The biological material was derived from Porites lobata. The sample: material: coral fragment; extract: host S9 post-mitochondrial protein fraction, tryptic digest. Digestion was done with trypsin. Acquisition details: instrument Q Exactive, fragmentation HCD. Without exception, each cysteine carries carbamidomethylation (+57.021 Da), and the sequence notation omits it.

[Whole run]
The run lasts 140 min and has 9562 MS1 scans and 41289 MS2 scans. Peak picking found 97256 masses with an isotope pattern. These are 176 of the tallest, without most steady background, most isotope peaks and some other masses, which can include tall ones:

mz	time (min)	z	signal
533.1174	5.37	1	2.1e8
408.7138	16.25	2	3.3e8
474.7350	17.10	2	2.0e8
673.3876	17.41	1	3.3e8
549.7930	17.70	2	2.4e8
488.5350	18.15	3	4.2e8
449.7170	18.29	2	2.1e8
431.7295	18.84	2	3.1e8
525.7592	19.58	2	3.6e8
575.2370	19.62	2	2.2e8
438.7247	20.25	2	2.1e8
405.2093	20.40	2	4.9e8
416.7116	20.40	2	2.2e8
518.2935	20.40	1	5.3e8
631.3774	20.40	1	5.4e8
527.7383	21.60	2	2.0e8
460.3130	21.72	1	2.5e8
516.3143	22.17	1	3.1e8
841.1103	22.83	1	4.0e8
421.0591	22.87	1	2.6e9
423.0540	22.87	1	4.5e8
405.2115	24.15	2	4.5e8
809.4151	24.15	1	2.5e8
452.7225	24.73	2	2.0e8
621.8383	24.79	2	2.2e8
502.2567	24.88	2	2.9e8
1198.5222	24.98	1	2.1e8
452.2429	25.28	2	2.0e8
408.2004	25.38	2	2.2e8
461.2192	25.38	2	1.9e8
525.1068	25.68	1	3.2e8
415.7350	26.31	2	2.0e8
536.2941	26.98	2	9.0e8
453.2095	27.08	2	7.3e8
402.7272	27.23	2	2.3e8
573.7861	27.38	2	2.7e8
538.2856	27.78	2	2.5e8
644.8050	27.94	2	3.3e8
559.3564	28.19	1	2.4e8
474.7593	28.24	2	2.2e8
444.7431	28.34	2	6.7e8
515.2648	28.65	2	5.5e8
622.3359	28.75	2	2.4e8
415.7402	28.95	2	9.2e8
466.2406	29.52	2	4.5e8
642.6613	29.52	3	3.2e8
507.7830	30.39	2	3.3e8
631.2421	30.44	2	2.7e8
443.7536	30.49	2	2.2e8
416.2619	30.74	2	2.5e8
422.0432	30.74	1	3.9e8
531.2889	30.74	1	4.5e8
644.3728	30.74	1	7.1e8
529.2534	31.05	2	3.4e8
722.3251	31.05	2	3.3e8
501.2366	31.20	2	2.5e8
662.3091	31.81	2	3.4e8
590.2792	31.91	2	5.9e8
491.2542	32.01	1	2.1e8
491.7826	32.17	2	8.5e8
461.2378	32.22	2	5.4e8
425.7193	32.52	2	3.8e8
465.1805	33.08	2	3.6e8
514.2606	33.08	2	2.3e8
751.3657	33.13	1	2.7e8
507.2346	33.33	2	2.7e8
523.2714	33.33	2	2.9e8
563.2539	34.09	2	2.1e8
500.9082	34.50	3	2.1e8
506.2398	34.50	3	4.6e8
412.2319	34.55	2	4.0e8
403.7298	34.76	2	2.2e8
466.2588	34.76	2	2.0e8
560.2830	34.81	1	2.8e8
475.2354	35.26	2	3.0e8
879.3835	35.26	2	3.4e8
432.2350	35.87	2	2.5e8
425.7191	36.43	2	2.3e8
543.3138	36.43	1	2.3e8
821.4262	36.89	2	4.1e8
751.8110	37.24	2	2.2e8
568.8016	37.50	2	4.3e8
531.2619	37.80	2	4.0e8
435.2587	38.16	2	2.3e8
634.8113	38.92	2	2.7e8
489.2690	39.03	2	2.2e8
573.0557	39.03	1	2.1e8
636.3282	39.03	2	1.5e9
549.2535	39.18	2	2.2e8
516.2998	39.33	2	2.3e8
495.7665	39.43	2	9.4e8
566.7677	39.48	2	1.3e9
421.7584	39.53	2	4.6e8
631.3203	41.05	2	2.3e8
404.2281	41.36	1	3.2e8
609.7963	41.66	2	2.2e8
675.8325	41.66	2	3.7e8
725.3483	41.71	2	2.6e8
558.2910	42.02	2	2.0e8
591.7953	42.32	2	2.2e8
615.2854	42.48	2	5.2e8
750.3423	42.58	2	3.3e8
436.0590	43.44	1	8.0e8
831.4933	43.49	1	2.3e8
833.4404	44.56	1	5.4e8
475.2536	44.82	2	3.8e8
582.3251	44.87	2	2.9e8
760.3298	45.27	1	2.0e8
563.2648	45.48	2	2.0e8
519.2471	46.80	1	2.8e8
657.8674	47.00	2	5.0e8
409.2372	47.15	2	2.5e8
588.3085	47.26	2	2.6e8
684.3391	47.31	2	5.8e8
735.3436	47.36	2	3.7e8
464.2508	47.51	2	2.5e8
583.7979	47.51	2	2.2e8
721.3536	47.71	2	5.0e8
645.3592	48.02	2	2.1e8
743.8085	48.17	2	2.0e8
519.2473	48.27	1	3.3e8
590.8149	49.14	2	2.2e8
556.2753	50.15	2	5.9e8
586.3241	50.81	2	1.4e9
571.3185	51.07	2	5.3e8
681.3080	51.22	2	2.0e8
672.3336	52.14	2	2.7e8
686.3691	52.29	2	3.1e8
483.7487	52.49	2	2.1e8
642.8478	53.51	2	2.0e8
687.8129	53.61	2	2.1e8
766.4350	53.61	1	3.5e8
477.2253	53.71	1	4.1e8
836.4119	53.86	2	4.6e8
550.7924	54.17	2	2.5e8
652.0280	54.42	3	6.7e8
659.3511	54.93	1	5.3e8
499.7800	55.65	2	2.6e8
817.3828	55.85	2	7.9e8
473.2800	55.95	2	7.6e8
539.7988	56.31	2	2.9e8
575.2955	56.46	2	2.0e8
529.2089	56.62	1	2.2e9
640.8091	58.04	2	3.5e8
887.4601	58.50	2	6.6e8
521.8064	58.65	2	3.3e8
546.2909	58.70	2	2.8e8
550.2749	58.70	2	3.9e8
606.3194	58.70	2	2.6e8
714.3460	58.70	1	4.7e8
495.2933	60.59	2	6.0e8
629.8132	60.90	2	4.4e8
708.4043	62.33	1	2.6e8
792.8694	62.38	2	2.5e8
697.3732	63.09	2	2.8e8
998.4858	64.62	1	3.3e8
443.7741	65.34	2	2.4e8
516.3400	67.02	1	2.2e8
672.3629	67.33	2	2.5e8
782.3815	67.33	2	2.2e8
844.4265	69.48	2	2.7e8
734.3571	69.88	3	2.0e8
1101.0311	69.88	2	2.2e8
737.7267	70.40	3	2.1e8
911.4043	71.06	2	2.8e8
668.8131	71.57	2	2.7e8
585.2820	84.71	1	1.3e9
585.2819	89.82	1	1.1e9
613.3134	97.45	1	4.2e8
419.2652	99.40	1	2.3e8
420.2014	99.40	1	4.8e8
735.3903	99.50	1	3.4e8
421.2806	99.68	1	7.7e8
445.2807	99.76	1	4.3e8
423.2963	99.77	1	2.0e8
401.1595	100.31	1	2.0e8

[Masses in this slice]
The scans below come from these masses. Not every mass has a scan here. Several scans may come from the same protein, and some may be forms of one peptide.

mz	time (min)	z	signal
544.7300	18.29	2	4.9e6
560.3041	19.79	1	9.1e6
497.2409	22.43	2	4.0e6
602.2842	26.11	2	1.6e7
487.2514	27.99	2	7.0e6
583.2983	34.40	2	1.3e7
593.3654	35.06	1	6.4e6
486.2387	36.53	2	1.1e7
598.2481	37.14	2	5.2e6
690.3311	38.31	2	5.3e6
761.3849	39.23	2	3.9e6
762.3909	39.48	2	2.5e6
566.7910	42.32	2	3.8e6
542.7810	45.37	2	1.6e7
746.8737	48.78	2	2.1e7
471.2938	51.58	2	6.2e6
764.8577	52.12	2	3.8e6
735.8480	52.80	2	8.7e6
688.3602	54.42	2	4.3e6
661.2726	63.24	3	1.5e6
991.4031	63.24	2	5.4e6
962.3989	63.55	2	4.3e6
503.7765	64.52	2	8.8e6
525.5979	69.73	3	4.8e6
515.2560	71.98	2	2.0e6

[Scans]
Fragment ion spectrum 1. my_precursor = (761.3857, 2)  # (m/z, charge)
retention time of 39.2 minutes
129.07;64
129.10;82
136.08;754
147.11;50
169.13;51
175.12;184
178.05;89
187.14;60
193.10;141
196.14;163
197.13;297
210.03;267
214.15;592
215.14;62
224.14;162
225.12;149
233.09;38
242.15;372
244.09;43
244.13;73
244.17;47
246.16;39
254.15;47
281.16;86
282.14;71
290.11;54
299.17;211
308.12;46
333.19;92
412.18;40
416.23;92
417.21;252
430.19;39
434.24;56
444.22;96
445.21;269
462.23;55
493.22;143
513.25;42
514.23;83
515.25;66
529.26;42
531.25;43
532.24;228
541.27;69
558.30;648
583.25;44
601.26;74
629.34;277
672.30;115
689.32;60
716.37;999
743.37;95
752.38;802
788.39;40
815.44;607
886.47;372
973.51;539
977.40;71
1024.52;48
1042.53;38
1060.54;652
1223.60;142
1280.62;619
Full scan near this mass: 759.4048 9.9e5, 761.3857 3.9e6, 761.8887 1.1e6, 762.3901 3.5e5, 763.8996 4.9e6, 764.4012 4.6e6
Fragment annotation: y(1) = 175.12; y(2) = 246.16; y(3) = 333.19; y(5) = 558.30; y(6) = 629.34; y(7) = 716.37; y(8) = 815.44; y(9) = 886.47; y(10) = 973.51; y(11) = 1060.54; y(12) = 1223.60; y(13) = 1280.62; b(2) = 242.15; b(3) = 299.17; b(4) = 462.23; y(5)-NH3 = 541.27; y(11)-H2O = 1042.53; b(2)-H2O = 224.14; b(2)-NH3 = 225.12; b(3)-H2O = 281.16; b(3)-NH3 = 282.14; b(4)-H2O = 444.22; b(4)-NH3 = 445.21; b(5)-H2O = 531.25; b(5)-NH3 = 532.24; b(7)-H2O = 689.32; b(8)-H2O = 788.39; a(2) = 214.15; a(4) = 434.24; p-H2O++ = 752.38; int. GYS-H2O = 290.11; int. GYS = 308.12; Y immonium = 136.08
Call: QLGYSSAVSAPQSAR, 99%
Source protein: Deleted in malignant brain tumors 1 protein (PLOB_00031346, A0ABN8MWW4)

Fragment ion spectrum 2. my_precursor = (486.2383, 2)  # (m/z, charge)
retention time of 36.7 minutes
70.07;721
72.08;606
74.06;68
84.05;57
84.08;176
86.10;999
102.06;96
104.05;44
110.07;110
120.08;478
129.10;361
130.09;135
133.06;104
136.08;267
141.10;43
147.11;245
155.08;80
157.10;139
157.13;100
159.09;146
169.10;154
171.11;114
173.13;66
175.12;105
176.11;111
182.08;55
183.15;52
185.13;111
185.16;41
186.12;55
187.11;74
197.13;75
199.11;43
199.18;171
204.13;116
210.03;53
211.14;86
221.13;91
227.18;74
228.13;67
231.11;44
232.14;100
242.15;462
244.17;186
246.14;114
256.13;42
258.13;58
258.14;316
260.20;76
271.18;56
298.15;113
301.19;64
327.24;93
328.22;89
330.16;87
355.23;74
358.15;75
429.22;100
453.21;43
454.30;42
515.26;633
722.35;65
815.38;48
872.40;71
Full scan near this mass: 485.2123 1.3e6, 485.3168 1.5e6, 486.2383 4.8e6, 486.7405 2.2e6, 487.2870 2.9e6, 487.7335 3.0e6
Fragment annotation: y(1) = 175.12; y(2) = 232.14; y(5) = 515.26; y(5)++ = 258.13; y(8) = 815.38; y(9) = 872.40; b(2) = 157.10; a(2) = 129.10; a(3) = 186.12; int. GGGW = 358.15; P immonium = 70.07; V immonium = 72.08; E-H2O immonium = 84.05; E immonium = 102.06; W immonium = 159.09
Call: VGGGWPGEGR, 65%
Source protein: Deleted in malignant brain tumors 1 protein (PLOB_00031346, A0ABN8MWW4), if the peptide is right

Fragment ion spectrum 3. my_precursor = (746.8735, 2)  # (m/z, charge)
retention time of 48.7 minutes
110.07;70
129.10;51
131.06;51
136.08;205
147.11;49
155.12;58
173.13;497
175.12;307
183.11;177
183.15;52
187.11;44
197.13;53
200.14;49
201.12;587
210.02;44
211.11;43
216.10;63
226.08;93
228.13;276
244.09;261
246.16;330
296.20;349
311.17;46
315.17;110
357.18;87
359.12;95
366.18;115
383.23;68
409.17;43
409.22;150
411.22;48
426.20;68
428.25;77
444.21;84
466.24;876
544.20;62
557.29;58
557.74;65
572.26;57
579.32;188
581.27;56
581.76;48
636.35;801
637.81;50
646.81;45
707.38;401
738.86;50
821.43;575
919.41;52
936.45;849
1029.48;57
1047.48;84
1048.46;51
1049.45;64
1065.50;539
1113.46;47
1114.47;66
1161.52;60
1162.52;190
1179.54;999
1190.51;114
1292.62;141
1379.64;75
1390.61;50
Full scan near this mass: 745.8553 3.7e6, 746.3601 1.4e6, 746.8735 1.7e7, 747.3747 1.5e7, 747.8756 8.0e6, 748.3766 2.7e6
Fragment annotation: y(1) = 175.12; y(2) = 246.16; y(3) = 409.22; y(4) = 466.24; y(5) = 579.32; y(6) = 636.35; y(7) = 707.38; y(8) = 821.43; y(9) = 936.45; y(10) = 1065.50; y(11) = 1179.54; y(12) = 1292.62; y(12)++ = 646.81; b(2) = 201.12; b(4) = 428.25; b(5) = 557.29; y(10)-H2O = 1047.48; y(10)-NH3 = 1048.46; y(11)-H2O = 1161.52; y(11)-NH3 = 1162.52; y(11)-H2O++ = 581.27; y(11)-NH3++ = 581.76; y(12)-H2O++ = 637.81; b(2)-H2O = 183.11; b(3)-H2O = 296.20; a(2) = 173.13; int. IN-CO = 200.14; int. NE-CO = 216.10; int. NE-H2O = 226.08; int. IN = 228.13; int. NE = 244.09; int. SIN = 315.17; int. INE = 357.18; int. NED = 359.12; int. SINE = 444.21; Y immonium = 136.08
Call: LSINEDNAGIGYAR, 99%
Source protein: Uncharacterized protein (PLOB_00006038, A0ABN8QKV0)

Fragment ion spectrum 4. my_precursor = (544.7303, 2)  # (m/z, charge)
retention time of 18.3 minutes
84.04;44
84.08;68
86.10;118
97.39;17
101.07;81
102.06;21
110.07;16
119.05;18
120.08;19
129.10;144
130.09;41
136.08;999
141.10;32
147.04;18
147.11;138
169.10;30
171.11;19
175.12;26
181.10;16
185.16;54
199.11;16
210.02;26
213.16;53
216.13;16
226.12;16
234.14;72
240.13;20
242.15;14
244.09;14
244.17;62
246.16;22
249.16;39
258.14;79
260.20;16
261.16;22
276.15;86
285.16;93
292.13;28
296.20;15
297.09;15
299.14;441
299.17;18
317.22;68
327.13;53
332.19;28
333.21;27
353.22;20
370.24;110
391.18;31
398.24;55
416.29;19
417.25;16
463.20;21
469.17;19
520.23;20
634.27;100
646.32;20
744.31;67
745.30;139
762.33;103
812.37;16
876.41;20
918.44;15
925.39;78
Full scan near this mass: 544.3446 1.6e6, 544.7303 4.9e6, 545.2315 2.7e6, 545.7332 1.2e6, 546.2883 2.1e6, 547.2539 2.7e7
Fragment annotation: y(1) = 147.11; y(2) = 276.15; y(3) = 391.18; y(4) = 520.23; y(5) = 634.27; y(6) = 762.33; y(7) = 925.39; y(7)++ = 463.20; b(2) = 327.13; y(1)-H2O = 129.10; y(1)-NH3 = 130.09; y(2)-H2O = 258.14; y(6)-H2O = 744.31; y(6)-NH3 = 745.30; a(2) = 299.14; int. NE = 244.09; int. YQ = 292.13; E-H2O immonium = 84.04; K-NH3 immonium = 84.08; Q immonium = 101.07; E immonium = 102.06; Y immonium = 136.08
Call: YYQNEDEK, 99%
Source protein: Uncharacterized protein (PLOB_00006038, A0ABN8QKV0)

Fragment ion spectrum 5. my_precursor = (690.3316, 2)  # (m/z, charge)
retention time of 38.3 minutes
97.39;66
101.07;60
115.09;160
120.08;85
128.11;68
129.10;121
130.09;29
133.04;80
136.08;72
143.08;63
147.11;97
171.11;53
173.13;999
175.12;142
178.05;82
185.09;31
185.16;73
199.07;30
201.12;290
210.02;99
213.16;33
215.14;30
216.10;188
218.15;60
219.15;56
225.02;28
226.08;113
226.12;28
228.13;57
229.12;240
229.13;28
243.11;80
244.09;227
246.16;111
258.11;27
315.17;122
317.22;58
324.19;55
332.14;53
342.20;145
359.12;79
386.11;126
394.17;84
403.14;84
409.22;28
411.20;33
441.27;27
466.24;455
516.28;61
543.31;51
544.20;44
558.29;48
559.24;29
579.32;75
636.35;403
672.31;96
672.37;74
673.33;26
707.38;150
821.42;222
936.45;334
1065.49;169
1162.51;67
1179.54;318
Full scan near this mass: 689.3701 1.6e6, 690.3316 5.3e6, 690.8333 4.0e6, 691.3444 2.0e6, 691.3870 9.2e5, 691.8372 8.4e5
Against scan 3, the neutral mass is about 113.08 Da lighter. Shared peaks include scan 3's y(4), y(5), y(6), y(7), y(8), y(9), y(10) and y(11). Shifted by that mass: scan 3's b(4) to 315.17 (b(3) here).
Fragment annotation: y(1) = 175.12; y(2) = 246.16; y(3) = 409.22; y(4) = 466.24; y(5) = 579.32; y(6) = 636.35; y(7) = 707.38; y(8) = 821.42; y(9) = 936.45; y(10) = 1065.49; y(11) = 1179.54; b(2) = 201.12; b(3) = 315.17; b(5) = 559.24; y(2)-NH3 = 229.13; y(11)-NH3 = 1162.51; a(2) = 173.13; int. GI = 171.11; int. NE-CO = 216.10; int. NE-H2O = 226.08; int. IN = 228.13; int. NAG = 243.11; int. NE = 244.09; int. NED = 359.12; Y immonium = 136.08
Call: SINEDNAGIGYAR, 99%
Source protein: Uncharacterized protein (PLOB_00006038, A0ABN8QKV0)

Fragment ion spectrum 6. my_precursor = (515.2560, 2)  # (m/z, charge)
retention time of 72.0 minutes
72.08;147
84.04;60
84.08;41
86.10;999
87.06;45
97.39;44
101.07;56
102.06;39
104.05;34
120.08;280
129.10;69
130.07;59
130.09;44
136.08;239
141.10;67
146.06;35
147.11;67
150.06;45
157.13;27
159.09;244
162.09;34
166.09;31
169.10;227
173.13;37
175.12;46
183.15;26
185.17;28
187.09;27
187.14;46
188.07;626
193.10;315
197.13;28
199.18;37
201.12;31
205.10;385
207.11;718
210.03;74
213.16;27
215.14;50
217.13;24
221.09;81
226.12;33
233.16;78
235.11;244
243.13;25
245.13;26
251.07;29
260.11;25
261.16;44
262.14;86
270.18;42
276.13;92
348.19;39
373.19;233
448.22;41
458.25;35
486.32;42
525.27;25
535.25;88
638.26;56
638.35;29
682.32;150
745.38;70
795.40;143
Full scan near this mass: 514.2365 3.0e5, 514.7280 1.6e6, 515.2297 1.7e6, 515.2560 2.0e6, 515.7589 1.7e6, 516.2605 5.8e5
Fragment annotation: y(1) = 147.11; y(2) = 262.14; y(3) = 448.22; y(4) = 535.25; y(5) = 682.32; y(6) = 795.40; b(2) = 235.11; b(3) = 348.19; y(1)-H2O = 129.10; y(1)-NH3 = 130.09; a(2) = 207.11; int. FI-CO = 233.16; int. FI = 261.16; K-NH3 immonium = 84.08; L/I immonium = 86.10; F immonium = 120.08; W immonium = 159.09
Call: SFIFSWDK, 99%
Source protein: a variant or close relative of Uncharacterized protein (PLOB_00006038, A0ABN8QKV0)

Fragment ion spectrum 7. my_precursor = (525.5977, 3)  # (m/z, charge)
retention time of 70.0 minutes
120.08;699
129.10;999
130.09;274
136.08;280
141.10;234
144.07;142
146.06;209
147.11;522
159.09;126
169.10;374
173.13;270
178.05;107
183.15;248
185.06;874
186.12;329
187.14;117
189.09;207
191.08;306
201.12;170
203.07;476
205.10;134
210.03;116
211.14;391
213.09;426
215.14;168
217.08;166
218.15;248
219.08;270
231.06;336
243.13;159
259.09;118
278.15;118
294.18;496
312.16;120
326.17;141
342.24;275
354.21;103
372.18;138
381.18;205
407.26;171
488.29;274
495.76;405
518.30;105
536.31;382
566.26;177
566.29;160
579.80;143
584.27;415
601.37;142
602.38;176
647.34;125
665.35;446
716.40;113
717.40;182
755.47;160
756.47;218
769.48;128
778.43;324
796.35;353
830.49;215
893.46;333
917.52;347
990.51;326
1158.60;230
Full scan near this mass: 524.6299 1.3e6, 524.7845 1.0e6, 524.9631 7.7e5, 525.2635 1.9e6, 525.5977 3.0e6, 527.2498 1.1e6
Fragment annotation: none made
Call: no peptide assigned
Part of the spectrum fits: DDGKPAPDLEELFK/3 at m/z 525.26, with y(1) = 147.11; b(2) = 231.06; y(2) = 294.18; y(3) = 407.26; y(4) = 536.31; b(6) = 584.27; y(5) = 665.35; y(6) = 778.43; b(8) = 796.35; y(7) = 893.46; y(8) = 990.51; y(10) = 1158.60

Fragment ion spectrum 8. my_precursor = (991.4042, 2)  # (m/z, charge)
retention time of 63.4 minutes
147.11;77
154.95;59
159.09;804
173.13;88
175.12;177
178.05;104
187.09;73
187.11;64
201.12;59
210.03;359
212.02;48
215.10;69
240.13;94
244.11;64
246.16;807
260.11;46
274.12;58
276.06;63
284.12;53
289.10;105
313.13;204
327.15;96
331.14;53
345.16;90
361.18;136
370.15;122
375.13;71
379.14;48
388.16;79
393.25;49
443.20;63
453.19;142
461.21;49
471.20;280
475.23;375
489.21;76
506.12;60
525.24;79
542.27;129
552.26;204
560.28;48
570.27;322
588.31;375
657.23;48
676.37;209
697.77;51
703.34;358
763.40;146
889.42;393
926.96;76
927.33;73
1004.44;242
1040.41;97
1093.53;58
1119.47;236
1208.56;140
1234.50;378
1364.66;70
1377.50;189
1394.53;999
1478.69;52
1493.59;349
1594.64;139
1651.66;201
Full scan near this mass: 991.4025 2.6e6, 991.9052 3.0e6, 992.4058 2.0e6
Fragment annotation: y(1) = 175.12; y(2) = 246.16; y(3) = 361.18; y(4) = 475.23; y(5) = 588.31; y(6) = 703.34; y(7) = 889.42; y(8) = 1004.44; y(9) = 1119.47; y(10) = 1234.50; y(11) = 1394.53; y(11)++ = 697.77; y(12) = 1493.59; y(13) = 1594.64; y(14) = 1651.66; b(3) = 331.14; b(4) = 388.16; b(5) = 489.21; y(11)-NH3 = 1377.50; b(3)-H2O = 313.13; b(4)-H2O = 370.15; b(5)-H2O = 471.20; b(6)-H2O = 570.27; a(5) = 461.21; int. TV-CO = 173.13; int. TV = 201.12; int. WG = 244.11; int. VC = 260.11; int. SW = 274.12; int. CD = 276.06; int. WGT-H2O = 327.15; int. WGT = 345.16; int. VCD = 375.13; int. CDDD = 506.12; W immonium = 159.09
Call: GSWGTVCDDDWDINDAR, 99%
Source protein: Deleted in malignant brain tumors 1 protein (PLOB_00031346, A0ABN8MWW4)

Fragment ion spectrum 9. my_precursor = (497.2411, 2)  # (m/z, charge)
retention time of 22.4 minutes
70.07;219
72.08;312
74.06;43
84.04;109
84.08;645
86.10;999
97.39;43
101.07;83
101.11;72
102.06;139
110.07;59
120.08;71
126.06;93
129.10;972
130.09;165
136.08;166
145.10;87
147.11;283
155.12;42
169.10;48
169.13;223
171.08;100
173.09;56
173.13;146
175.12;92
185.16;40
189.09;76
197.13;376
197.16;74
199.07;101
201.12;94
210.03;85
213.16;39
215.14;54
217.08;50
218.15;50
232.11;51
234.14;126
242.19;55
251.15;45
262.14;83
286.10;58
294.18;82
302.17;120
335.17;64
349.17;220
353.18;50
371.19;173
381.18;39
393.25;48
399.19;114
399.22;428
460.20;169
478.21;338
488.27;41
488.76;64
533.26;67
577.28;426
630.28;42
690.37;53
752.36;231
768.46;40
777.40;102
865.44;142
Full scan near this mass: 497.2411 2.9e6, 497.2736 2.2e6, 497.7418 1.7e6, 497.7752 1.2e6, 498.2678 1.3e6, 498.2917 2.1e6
Fragment annotation: y(1) = 147.11; y(2) = 262.14; y(3) = 349.17; y(4) = 478.21; y(5) = 577.28; y(6) = 690.37; y(7) = 777.40; b(2) = 217.08; y(1)-H2O = 129.10; y(1)-NH3 = 130.09; y(4)-H2O = 460.20; b(2)-H2O = 199.07; b(3)-H2O = 286.10; b(4)-H2O = 399.19; a(1) = 102.06; a(2) = 189.09; V immonium = 72.08; E-H2O immonium = 84.04; K-NH3 immonium = 84.08; L/I immonium = 86.10; K immonium = 101.11
Call: ESSLVESDK, 99%
Source protein: Uncharacterized protein (PLOB_00006038, A0ABN8QKV0)

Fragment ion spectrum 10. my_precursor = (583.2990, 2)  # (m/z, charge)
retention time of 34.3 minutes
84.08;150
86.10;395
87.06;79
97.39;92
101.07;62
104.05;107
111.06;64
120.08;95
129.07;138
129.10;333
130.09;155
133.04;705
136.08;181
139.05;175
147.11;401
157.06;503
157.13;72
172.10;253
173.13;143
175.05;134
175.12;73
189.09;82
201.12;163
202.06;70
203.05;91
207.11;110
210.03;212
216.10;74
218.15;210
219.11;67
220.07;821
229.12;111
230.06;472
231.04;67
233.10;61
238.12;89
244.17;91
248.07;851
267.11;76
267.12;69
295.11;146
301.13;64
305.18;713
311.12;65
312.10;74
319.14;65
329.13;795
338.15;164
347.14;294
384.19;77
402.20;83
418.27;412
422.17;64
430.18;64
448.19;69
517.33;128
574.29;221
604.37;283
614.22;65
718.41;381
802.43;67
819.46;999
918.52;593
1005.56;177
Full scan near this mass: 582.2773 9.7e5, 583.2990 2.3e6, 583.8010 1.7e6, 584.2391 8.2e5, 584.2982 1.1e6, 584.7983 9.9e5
Fragment annotation: y(1) = 147.11; y(2) = 218.15; y(3) = 305.18; y(4) = 418.27; y(5) = 517.33; y(6) = 604.37; y(7) = 718.41; y(8) = 819.46; y(9) = 918.52; y(10) = 1005.56; b(2) = 248.07; b(3) = 347.14; b(4) = 448.19; y(1)-H2O = 129.10; y(1)-NH3 = 130.09; y(2)-NH3 = 201.12; y(8)-NH3 = 802.43; b(2)-H2O = 230.06; b(3)-H2O = 329.13; b(4)-H2O = 430.18; a(1) = 133.04; a(2) = 220.07; a(3) = 319.14; p-H2O++ = 574.29; int. TN = 216.10; int. SVTN = 402.20; K-NH3 immonium = 84.08; L/I immonium = 86.10; N immonium = 87.06
Call: CSVTNSVISAK, 99%
Source protein: 40S ribosomal protein S21 (PLOB_00017706, A0ABN8NLB8)

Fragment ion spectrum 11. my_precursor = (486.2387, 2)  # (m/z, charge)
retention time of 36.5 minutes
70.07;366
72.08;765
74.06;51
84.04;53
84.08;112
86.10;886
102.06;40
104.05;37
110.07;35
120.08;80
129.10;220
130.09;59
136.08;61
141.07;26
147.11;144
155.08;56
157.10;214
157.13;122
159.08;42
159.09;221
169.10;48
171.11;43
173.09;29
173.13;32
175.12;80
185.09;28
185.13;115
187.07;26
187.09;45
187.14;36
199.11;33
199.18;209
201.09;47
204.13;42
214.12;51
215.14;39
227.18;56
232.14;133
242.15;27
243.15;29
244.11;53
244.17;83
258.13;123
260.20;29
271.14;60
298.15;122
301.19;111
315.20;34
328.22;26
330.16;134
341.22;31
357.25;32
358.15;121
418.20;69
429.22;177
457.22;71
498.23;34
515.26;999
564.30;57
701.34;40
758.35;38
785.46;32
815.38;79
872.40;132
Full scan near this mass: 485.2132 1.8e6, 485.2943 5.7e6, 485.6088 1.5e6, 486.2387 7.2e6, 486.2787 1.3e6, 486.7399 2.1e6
Fragment annotation: y(1) = 175.12; y(2) = 232.14; y(4) = 418.20; y(5) = 515.26; y(5)++ = 258.13; y(6) = 701.34; y(7) = 758.35; y(8) = 815.38; y(9) = 872.40; b(2) = 157.10; b(3) = 214.12; b(4) = 271.14; b(5) = 457.22; y(5)-NH3 = 498.23; a(2) = 129.10; a(4) = 243.15; a(5) = 429.22; int. PG = 155.08; int. GE-CO = 159.08; int. GE = 187.07; int. GW = 244.11; int. GGGW = 358.15; P immonium = 70.07; V immonium = 72.08; E-H2O immonium = 84.04; E immonium = 102.06; W immonium = 159.09
Call: VGGGWPGEGR, 99%
Source protein: Deleted in malignant brain tumors 1 protein (PLOB_00031346, A0ABN8MWW4)

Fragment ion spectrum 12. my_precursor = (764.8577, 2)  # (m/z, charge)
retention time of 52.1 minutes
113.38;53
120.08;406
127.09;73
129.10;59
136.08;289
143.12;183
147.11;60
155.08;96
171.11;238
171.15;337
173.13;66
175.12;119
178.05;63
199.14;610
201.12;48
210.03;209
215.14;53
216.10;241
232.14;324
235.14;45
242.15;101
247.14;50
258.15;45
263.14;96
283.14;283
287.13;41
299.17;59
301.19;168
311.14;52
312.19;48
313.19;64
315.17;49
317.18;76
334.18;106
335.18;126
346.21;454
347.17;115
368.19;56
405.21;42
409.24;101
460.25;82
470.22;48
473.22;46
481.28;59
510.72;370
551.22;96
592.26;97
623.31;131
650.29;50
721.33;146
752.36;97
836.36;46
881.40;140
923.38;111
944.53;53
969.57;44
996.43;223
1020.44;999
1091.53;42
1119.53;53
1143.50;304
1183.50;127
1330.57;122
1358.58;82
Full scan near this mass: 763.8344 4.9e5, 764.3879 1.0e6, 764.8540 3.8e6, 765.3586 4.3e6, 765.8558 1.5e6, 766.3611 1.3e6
Fragment annotation: y(1) = 175.12; y(2) = 232.14; y(3) = 347.17; y(4) = 460.25; y(5) = 623.31; y(6) = 752.36; y(7) = 881.40; y(8) = 996.43; y(9) = 1143.50; y(11) = 1358.58; b(2) = 171.11; b(3) = 258.15; b(4)-H2O = 368.19; a(2) = 143.12; int. ASQ = 287.13; F immonium = 120.08; Y immonium = 136.08
Call: VASQFDEEYLDGR, 90%
Source protein: a variant or close relative of Uncharacterized protein (PLOB_00006038, A0ABN8QKV0)

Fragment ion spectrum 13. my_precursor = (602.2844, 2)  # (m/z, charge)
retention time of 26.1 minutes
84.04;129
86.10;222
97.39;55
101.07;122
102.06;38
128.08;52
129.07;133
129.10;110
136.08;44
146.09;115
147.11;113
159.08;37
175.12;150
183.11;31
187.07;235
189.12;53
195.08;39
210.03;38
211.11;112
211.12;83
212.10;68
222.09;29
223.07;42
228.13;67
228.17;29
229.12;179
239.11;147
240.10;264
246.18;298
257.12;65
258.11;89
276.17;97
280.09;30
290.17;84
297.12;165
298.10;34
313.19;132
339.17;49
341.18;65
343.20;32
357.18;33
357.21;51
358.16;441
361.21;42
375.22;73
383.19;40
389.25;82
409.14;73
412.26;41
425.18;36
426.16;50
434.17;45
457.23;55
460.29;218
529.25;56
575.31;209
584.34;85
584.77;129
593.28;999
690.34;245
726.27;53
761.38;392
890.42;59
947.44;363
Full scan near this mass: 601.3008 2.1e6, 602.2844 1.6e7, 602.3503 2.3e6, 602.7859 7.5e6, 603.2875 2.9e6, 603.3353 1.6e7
Fragment annotation: y(1) = 175.12; y(2) = 276.17; y(3) = 389.25; y(4) = 460.29; y(5) = 575.31; y(6) = 690.34; y(7) = 761.38; y(8) = 890.42; y(9) = 947.44; b(2) = 257.12; y(10)-H2O++ = 529.25; b(2)-H2O = 239.11; b(2)-NH3 = 240.10; b(3)-NH3 = 297.12; b(4)-H2O = 425.18; b(4)-NH3 = 426.16; b(7)-H2O = 726.27; a(1) = 101.07; p-H2O++ = 593.28; int. GE-CO = 159.08; int. GE = 187.07; int. GEA = 258.11; E-H2O immonium = 84.04; L/I immonium = 86.10; E immonium = 102.06
Call: QQGEADDALTR, 99%
Source protein: 40S ribosomal protein S21 (PLOB_00017706, A0ABN8NLB8)

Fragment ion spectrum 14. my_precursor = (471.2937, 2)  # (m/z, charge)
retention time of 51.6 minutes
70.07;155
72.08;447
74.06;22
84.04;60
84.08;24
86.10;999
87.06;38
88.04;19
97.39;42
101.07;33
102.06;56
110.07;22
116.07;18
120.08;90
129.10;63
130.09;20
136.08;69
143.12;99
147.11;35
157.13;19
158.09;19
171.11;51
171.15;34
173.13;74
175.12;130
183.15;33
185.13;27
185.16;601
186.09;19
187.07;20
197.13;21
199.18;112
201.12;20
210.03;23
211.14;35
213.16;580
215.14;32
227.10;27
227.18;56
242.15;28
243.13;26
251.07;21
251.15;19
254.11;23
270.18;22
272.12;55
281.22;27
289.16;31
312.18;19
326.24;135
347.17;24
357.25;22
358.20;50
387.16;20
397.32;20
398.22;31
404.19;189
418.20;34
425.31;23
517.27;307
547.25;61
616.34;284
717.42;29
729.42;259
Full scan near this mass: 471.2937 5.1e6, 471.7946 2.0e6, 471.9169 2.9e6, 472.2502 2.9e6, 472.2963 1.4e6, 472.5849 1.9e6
Fragment annotation: y(1) = 175.12; y(3) = 347.17; y(4) = 404.19; y(5) = 517.27; y(6) = 616.34; y(7) = 729.42; b(2) = 213.16; b(3) = 326.24; b(4) = 425.31; y(1)-NH3 = 158.09; y(4)-NH3 = 387.16; a(2) = 185.16; a(4) = 397.32; int. IG-CO = 143.12; int. IG = 171.11; int. LI-CO = 199.18; int. LI = 227.18; int. VIG = 270.18; V immonium = 72.08; L/I immonium = 86.10; D immonium = 88.04
Call: VLIVIGGDR, 99%
Source protein: Uncharacterized protein (PLOB_00006038, A0ABN8QKV0)

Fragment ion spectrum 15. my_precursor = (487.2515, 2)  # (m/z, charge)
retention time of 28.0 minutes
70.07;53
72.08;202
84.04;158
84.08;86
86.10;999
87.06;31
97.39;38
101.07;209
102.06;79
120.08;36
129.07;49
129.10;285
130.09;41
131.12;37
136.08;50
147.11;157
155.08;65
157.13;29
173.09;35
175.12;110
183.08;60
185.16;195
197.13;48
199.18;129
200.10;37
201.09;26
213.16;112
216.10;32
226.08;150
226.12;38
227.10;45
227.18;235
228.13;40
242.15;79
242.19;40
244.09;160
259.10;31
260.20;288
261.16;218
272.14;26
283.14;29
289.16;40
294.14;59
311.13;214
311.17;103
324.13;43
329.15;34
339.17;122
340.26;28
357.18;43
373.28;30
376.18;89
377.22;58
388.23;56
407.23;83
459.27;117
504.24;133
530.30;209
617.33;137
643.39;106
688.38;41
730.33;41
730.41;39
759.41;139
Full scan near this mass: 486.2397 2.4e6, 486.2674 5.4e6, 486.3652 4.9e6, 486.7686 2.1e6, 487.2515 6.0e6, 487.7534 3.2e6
Fragment annotation: y(1) = 147.11; y(2) = 261.16; y(3) = 376.18; y(4) = 504.24; y(5) = 617.33; y(6) = 730.41; b(2) = 244.09; b(3) = 357.18; y(1)-H2O = 129.10; y(1)-NH3 = 130.09; b(2)-H2O = 226.08; b(3)-H2O = 339.17; a(1) = 102.06; a(2) = 216.10; E-H2O immonium = 84.04; K-NH3 immonium = 84.08; L/I immonium = 86.10; N immonium = 87.06; Q immonium = 101.07
Call: ENLIQDNK, 95%
Source protein: Uncharacterized protein (PLOB_00006038, A0ABN8QKV0)

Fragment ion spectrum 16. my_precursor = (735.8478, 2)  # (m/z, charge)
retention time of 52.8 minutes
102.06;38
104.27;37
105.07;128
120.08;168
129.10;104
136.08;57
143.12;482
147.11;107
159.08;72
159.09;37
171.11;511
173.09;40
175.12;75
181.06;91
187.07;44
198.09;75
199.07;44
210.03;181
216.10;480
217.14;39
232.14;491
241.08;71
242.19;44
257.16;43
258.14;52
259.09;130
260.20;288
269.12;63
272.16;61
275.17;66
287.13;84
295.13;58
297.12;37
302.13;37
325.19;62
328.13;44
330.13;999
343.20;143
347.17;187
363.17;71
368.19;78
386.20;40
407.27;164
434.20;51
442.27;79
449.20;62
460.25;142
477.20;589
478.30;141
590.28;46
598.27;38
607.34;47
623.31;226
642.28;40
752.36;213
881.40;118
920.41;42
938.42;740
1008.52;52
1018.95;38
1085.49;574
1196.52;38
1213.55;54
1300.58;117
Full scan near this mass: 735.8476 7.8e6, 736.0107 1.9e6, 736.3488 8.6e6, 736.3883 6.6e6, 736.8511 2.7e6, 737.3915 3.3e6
Fragment annotation: y(1) = 175.12; y(2) = 232.14; y(3) = 347.17; y(4) = 460.25; y(5) = 623.31; y(6) = 752.36; y(7) = 881.40; y(8) = 938.42; y(9) = 1085.49; y(10) = 1213.55; y(11) = 1300.58; b(2) = 171.11; b(3) = 258.14; b(4) = 386.20; y(8)-H2O = 920.41; y(10)-NH3 = 1196.52; y(10)-H2O++ = 598.27; y(11)-NH3++ = 642.28; b(4)-H2O = 368.19; a(2) = 143.12; int. AS = 159.08; int. GE = 187.07; int. SQ-H2O = 198.09; int. SQ = 216.10; int. EE-H2O = 241.08; int. EE = 259.09; int. ASQ-H2O = 269.12; int. ASQ = 287.13; int. SQF = 363.17; int. ASQF = 434.20; int. YLDG = 449.20; E immonium = 102.06; F immonium = 120.08; Y immonium = 136.08
Call: VASQFGEEYLDGR, 99%
Source protein: Uncharacterized protein (PLOB_00006038, A0ABN8QKV0)

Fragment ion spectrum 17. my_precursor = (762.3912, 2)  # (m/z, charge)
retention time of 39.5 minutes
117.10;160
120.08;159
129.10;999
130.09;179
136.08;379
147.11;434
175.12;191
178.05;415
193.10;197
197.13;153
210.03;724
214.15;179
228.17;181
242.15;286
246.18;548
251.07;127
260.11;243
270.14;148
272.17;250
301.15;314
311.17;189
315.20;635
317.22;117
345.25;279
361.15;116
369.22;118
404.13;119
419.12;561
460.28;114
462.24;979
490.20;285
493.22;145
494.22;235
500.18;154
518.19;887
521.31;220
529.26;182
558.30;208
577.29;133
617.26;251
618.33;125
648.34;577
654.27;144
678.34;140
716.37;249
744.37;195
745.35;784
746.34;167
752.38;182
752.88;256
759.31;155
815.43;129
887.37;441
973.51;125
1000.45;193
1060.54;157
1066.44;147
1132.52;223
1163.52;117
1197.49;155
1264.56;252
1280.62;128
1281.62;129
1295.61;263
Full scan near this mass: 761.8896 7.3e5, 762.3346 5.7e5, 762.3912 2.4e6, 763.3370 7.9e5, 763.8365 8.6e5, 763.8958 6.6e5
Fragment annotation: y(1) = 175.12; y(5) = 558.30; y(7) = 716.37; y(8) = 815.43; y(10) = 973.51; y(11) = 1060.54; y(13) = 1280.62; b(2) = 242.15; b(4) = 462.24; a(2) = 214.15; p-H2O++ = 752.38; Y immonium = 136.08; p-H2O++ iso1 = 752.88; y(13) iso1 = 1281.62
Call: QLGYSSAVSAPQSAR picked at isotope +2, 99%
Source protein: Deleted in malignant brain tumors 1 protein (PLOB_00031346, A0ABN8MWW4)

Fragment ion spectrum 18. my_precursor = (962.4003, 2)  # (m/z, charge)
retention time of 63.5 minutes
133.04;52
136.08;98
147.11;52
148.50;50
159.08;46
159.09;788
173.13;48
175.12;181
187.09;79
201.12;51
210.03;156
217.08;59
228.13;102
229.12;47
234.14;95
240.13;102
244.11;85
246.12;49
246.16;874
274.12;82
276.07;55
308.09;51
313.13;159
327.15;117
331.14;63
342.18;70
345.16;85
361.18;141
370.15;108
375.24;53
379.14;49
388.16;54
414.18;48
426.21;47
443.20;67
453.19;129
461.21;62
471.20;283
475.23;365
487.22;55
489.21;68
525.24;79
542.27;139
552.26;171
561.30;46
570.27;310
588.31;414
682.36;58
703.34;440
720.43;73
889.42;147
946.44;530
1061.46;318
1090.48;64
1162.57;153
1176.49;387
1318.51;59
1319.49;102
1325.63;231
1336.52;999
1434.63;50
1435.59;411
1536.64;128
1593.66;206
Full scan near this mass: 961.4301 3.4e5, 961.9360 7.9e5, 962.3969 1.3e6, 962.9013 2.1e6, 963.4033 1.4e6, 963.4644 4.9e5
Fragment annotation: y(1) = 175.12; y(2) = 246.16; y(3) = 361.18; y(4) = 475.23; y(5) = 588.31; y(6) = 703.34; y(7) = 889.42; y(8) = 946.44; y(9) = 1061.46; y(10) = 1176.49; y(11) = 1336.52; y(12) = 1435.59; y(13) = 1536.64; y(14) = 1593.66; b(3) = 331.14; b(4) = 388.16; b(5) = 489.21; y(11)-H2O = 1318.51; y(11)-NH3 = 1319.49; b(3)-H2O = 313.13; b(4)-H2O = 370.15; b(5)-H2O = 471.20; b(6)-H2O = 570.27; a(5) = 461.21; int. GT = 159.08; int. TV-CO = 173.13; int. TV = 201.12; int. IN = 228.13; int. DI = 229.12; int. WG = 244.11; int. SW-CO = 246.12; int. SW = 274.12; int. CD = 276.07; int. WGT-H2O = 327.15; int. WGT = 345.16; C(cam) immonium = 133.04; W immonium = 159.09
Call: GSWGTVCDDGWDINDAR, 99%
Source protein: a variant or close relative of Deleted in malignant brain tumors 1 protein (PLOB_00031346, A0ABN8MWW4)

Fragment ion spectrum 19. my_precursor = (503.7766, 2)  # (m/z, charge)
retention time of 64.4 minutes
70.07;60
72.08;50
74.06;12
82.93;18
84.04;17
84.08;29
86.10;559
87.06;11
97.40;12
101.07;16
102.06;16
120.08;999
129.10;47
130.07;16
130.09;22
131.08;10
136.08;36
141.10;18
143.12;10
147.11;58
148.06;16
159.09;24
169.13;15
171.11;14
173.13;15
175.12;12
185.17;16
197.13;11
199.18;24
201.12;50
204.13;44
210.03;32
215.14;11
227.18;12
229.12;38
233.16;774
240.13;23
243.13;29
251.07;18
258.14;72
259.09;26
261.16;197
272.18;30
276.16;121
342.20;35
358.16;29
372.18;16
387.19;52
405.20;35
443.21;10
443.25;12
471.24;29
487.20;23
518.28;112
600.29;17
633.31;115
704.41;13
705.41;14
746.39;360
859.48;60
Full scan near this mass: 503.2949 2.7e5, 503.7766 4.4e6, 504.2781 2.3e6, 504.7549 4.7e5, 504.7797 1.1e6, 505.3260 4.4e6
Fragment annotation: y(1) = 147.11; y(2) = 276.16; y(3) = 405.20; y(4) = 518.28; y(5) = 633.31; y(6) = 746.39; y(7) = 859.48; b(2) = 261.16; y(1)-H2O = 129.10; y(1)-NH3 = 130.09; y(2)-H2O = 258.14; y(3)-H2O = 387.19; a(2) = 233.16; int. LL-CO = 199.18; int. LD-CO = 201.12; int. LE-CO = 215.14; int. LL = 227.18; int. LD = 229.12; int. LE = 243.13; int. EE = 259.09; int. LLD = 342.20; int. DLE = 358.16; int. LEE = 372.18; int. LDLE = 471.24; int. DLEE = 487.20; E-H2O immonium = 84.04; K-NH3 immonium = 84.08; L/I immonium = 86.10; E immonium = 102.06; F immonium = 120.08
Call: FLLDLEEK, 99%
Source protein: Uncharacterized protein (PLOB_00006038, A0ABN8QKV0)

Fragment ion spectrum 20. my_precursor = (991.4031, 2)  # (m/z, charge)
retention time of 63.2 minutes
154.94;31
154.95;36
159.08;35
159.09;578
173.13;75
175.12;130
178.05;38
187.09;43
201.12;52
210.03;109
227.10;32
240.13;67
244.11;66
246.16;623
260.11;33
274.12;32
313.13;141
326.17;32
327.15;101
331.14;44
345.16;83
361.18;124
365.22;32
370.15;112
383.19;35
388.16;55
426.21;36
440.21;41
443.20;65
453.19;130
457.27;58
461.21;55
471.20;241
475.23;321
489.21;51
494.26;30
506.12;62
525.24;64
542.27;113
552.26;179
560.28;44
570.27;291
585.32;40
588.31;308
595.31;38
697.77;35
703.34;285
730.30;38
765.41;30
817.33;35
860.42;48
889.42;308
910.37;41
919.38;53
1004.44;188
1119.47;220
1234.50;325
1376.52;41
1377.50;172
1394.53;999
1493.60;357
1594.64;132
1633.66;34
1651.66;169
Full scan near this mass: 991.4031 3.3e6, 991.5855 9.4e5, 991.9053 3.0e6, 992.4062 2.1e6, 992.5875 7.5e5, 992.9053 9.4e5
The same precursor as scan 8 and at about the same time. Shared peaks include scan 8's y(8), y(9), y(10), y(11), y(11)++, y(12), y(13) and y(14).
Fragment annotation: y(1) = 175.12; y(2) = 246.16; y(3) = 361.18; y(4) = 475.23; y(5) = 588.31; y(6) = 703.34; y(7) = 889.42; y(8) = 1004.44; y(9) = 1119.47; y(10) = 1234.50; y(11) = 1394.53; y(11)++ = 697.77; y(12) = 1493.60; y(13) = 1594.64; y(14) = 1651.66; y(15)++ = 919.38; b(3) = 331.14; b(4) = 388.16; b(5) = 489.21; y(11)-H2O = 1376.52; y(11)-NH3 = 1377.50; y(14)-H2O = 1633.66; y(14)-H2O++ = 817.33; y(15)-H2O++ = 910.37; b(3)-H2O = 313.13; b(4)-H2O = 370.15; b(5)-H2O = 471.20; b(6)-H2O = 570.27; b(7)-H2O = 730.30; a(5) = 461.21; int. GT = 159.08; int. TV-CO = 173.13; int. TV = 201.12; int. WG = 244.11; int. VC = 260.11; int. SW = 274.12; int. WGT-H2O = 327.15; int. WGT = 345.16; int. CDDD = 506.12; W immonium = 159.09
Call: GSWGTVCDDDWDINDAR, 99%
Source protein: Deleted in malignant brain tumors 1 protein (PLOB_00031346, A0ABN8MWW4)

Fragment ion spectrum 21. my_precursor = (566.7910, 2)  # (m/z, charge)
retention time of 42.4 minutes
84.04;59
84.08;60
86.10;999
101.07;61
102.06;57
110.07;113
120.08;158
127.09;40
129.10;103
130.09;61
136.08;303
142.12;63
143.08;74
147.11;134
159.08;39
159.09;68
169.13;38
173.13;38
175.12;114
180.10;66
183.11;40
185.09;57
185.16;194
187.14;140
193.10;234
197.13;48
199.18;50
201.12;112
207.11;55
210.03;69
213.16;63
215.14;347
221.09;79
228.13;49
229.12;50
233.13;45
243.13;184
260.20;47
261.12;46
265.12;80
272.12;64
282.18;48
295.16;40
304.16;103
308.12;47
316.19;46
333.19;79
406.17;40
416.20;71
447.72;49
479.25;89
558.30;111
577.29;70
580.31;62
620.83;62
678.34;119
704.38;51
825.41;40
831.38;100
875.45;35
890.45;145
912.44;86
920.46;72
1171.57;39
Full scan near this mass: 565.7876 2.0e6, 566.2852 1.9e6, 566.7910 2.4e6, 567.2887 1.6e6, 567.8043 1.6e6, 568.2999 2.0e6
Fragment annotation: y(1) = 147.11; y(2) = 260.20; y(6) = 704.38; y(8) = 890.45; b(2) = 243.13; y(1)-H2O = 129.10; y(1)-NH3 = 130.09; a(2) = 215.14; E-H2O immonium = 84.04; K-NH3 immonium = 84.08; L/I immonium = 86.10; E immonium = 102.06
Call: LEADVETDLK, 90%
Source protein: Uncharacterized protein (PLOB_00006038, A0ABN8QKV0)

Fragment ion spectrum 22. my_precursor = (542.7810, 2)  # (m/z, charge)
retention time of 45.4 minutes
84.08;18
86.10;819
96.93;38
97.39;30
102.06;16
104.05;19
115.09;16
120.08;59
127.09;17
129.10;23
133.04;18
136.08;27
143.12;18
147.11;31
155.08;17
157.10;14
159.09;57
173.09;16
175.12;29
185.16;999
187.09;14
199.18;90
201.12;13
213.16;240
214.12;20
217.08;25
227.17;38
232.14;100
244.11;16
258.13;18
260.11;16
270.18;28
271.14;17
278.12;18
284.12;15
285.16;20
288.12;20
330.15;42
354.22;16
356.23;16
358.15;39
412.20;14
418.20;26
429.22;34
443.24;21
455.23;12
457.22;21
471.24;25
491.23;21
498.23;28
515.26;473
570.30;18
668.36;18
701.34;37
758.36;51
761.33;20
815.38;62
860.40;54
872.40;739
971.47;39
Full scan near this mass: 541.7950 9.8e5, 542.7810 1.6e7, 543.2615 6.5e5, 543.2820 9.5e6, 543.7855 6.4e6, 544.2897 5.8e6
Against scan 11, the neutral mass is about 113.08 Da heavier. The peaks in common include scan 11's y(2), y(4), y(5), y(5)++, y(6), y(7), y(8) and y(9). Shifted by that mass: scan 11's b(2) to 270.18 (b(3) here), b(5) to 570.30 (b(6) here).
Fragment annotation: y(1) = 175.12; y(2) = 232.14; y(4) = 418.20; y(5) = 515.26; y(5)++ = 258.13; y(6) = 701.34; y(7) = 758.36; y(8) = 815.38; y(9) = 872.40; y(10) = 971.47; b(2) = 213.16; b(3) = 270.18; b(6) = 570.30; y(5)-NH3 = 498.23; a(2) = 185.16; int. PG-CO = 127.09; int. VG-CO = 129.10; int. PG = 155.08; int. VG = 157.10; int. VGG = 214.12; int. GW = 244.11; int. VGGG = 271.14; int. PGE = 284.12; int. GGGW = 358.15; L/I immonium = 86.10; E immonium = 102.06; W immonium = 159.09
Call: LVGGGWPGEGR, 99%
Source protein: Deleted in malignant brain tumors 1 protein (PLOB_00031346, A0ABN8MWW4)

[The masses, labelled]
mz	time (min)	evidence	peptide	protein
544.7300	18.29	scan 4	YYQNEDEK	Uncharacterized protein (A0ABN8QKV0)
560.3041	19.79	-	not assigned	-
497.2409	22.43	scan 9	ESSLVESDK	Uncharacterized protein (A0ABN8QKV0)
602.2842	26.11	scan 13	QQGEADDALTR	40S ribosomal protein S21 (A0ABN8NLB8)
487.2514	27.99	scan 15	ENLIQDNK	Uncharacterized protein (A0ABN8QKV0)
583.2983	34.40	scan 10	CSVTNSVISAK	40S ribosomal protein S21 (A0ABN8NLB8)
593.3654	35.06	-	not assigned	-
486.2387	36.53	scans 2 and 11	VGGGWPGEGR	Deleted in malignant brain tumors 1 protein (A0ABN8MWW4)
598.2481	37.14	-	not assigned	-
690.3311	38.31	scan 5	SINEDNAGIGYAR	Uncharacterized protein (A0ABN8QKV0)
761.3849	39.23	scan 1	QLGYSSAVSAPQSAR	Deleted in malignant brain tumors 1 protein (A0ABN8MWW4)
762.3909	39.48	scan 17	QLGYSSAVSAPQSAR picked at isotope +2	Deleted in malignant brain tumors 1 protein (A0ABN8MWW4)
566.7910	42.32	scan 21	LEADVETDLK	Uncharacterized protein (A0ABN8QKV0)
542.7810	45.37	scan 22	LVGGGWPGEGR	Deleted in malignant brain tumors 1 protein (A0ABN8MWW4)
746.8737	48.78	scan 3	LSINEDNAGIGYAR	Uncharacterized protein (A0ABN8QKV0)
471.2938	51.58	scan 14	VLIVIGGDR	Uncharacterized protein (A0ABN8QKV0)
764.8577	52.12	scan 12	VASQFDEEYLDGR	a variant or close relative of Uncharacterized protein (A0ABN8QKV0)
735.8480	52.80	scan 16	VASQFGEEYLDGR	Uncharacterized protein (A0ABN8QKV0)
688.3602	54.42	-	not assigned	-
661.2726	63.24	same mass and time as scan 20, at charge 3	GSWGTVCDDDWDINDAR	Deleted in malignant brain tumors 1 protein (A0ABN8MWW4)
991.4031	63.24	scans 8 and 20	GSWGTVCDDDWDINDAR	Deleted in malignant brain tumors 1 protein (A0ABN8MWW4)
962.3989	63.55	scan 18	GSWGTVCDDGWDINDAR	a variant or close relative of Deleted in malignant brain tumors 1 protein (A0ABN8MWW4)
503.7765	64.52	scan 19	FLLDLEEK	Uncharacterized protein (A0ABN8QKV0)
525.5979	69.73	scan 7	not assigned	-
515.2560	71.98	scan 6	SFIFSWDK	a variant or close relative of Uncharacterized protein (A0ABN8QKV0)

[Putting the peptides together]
- Scans 1, 8, 11, 17, 18, 20 and 22: 5 peptides of Deleted in malignant brain tumors 1 protein (PLOB_00031346, A0ABN8MWW4) or of its close relatives. Scan 2 may belong here too.
- Scans 3, 4, 5, 6, 9, 12, 14, 15, 16, 19 and 21: 11 peptides of Uncharacterized protein (PLOB_00006038, A0ABN8QKV0) or of its close relatives.
- Scans 10 and 13: 2 peptides of 40S ribosomal protein S21 (PLOB_00017706, A0ABN8NLB8). These scans cover residues 49-59 and 92-102 of its 118 residues.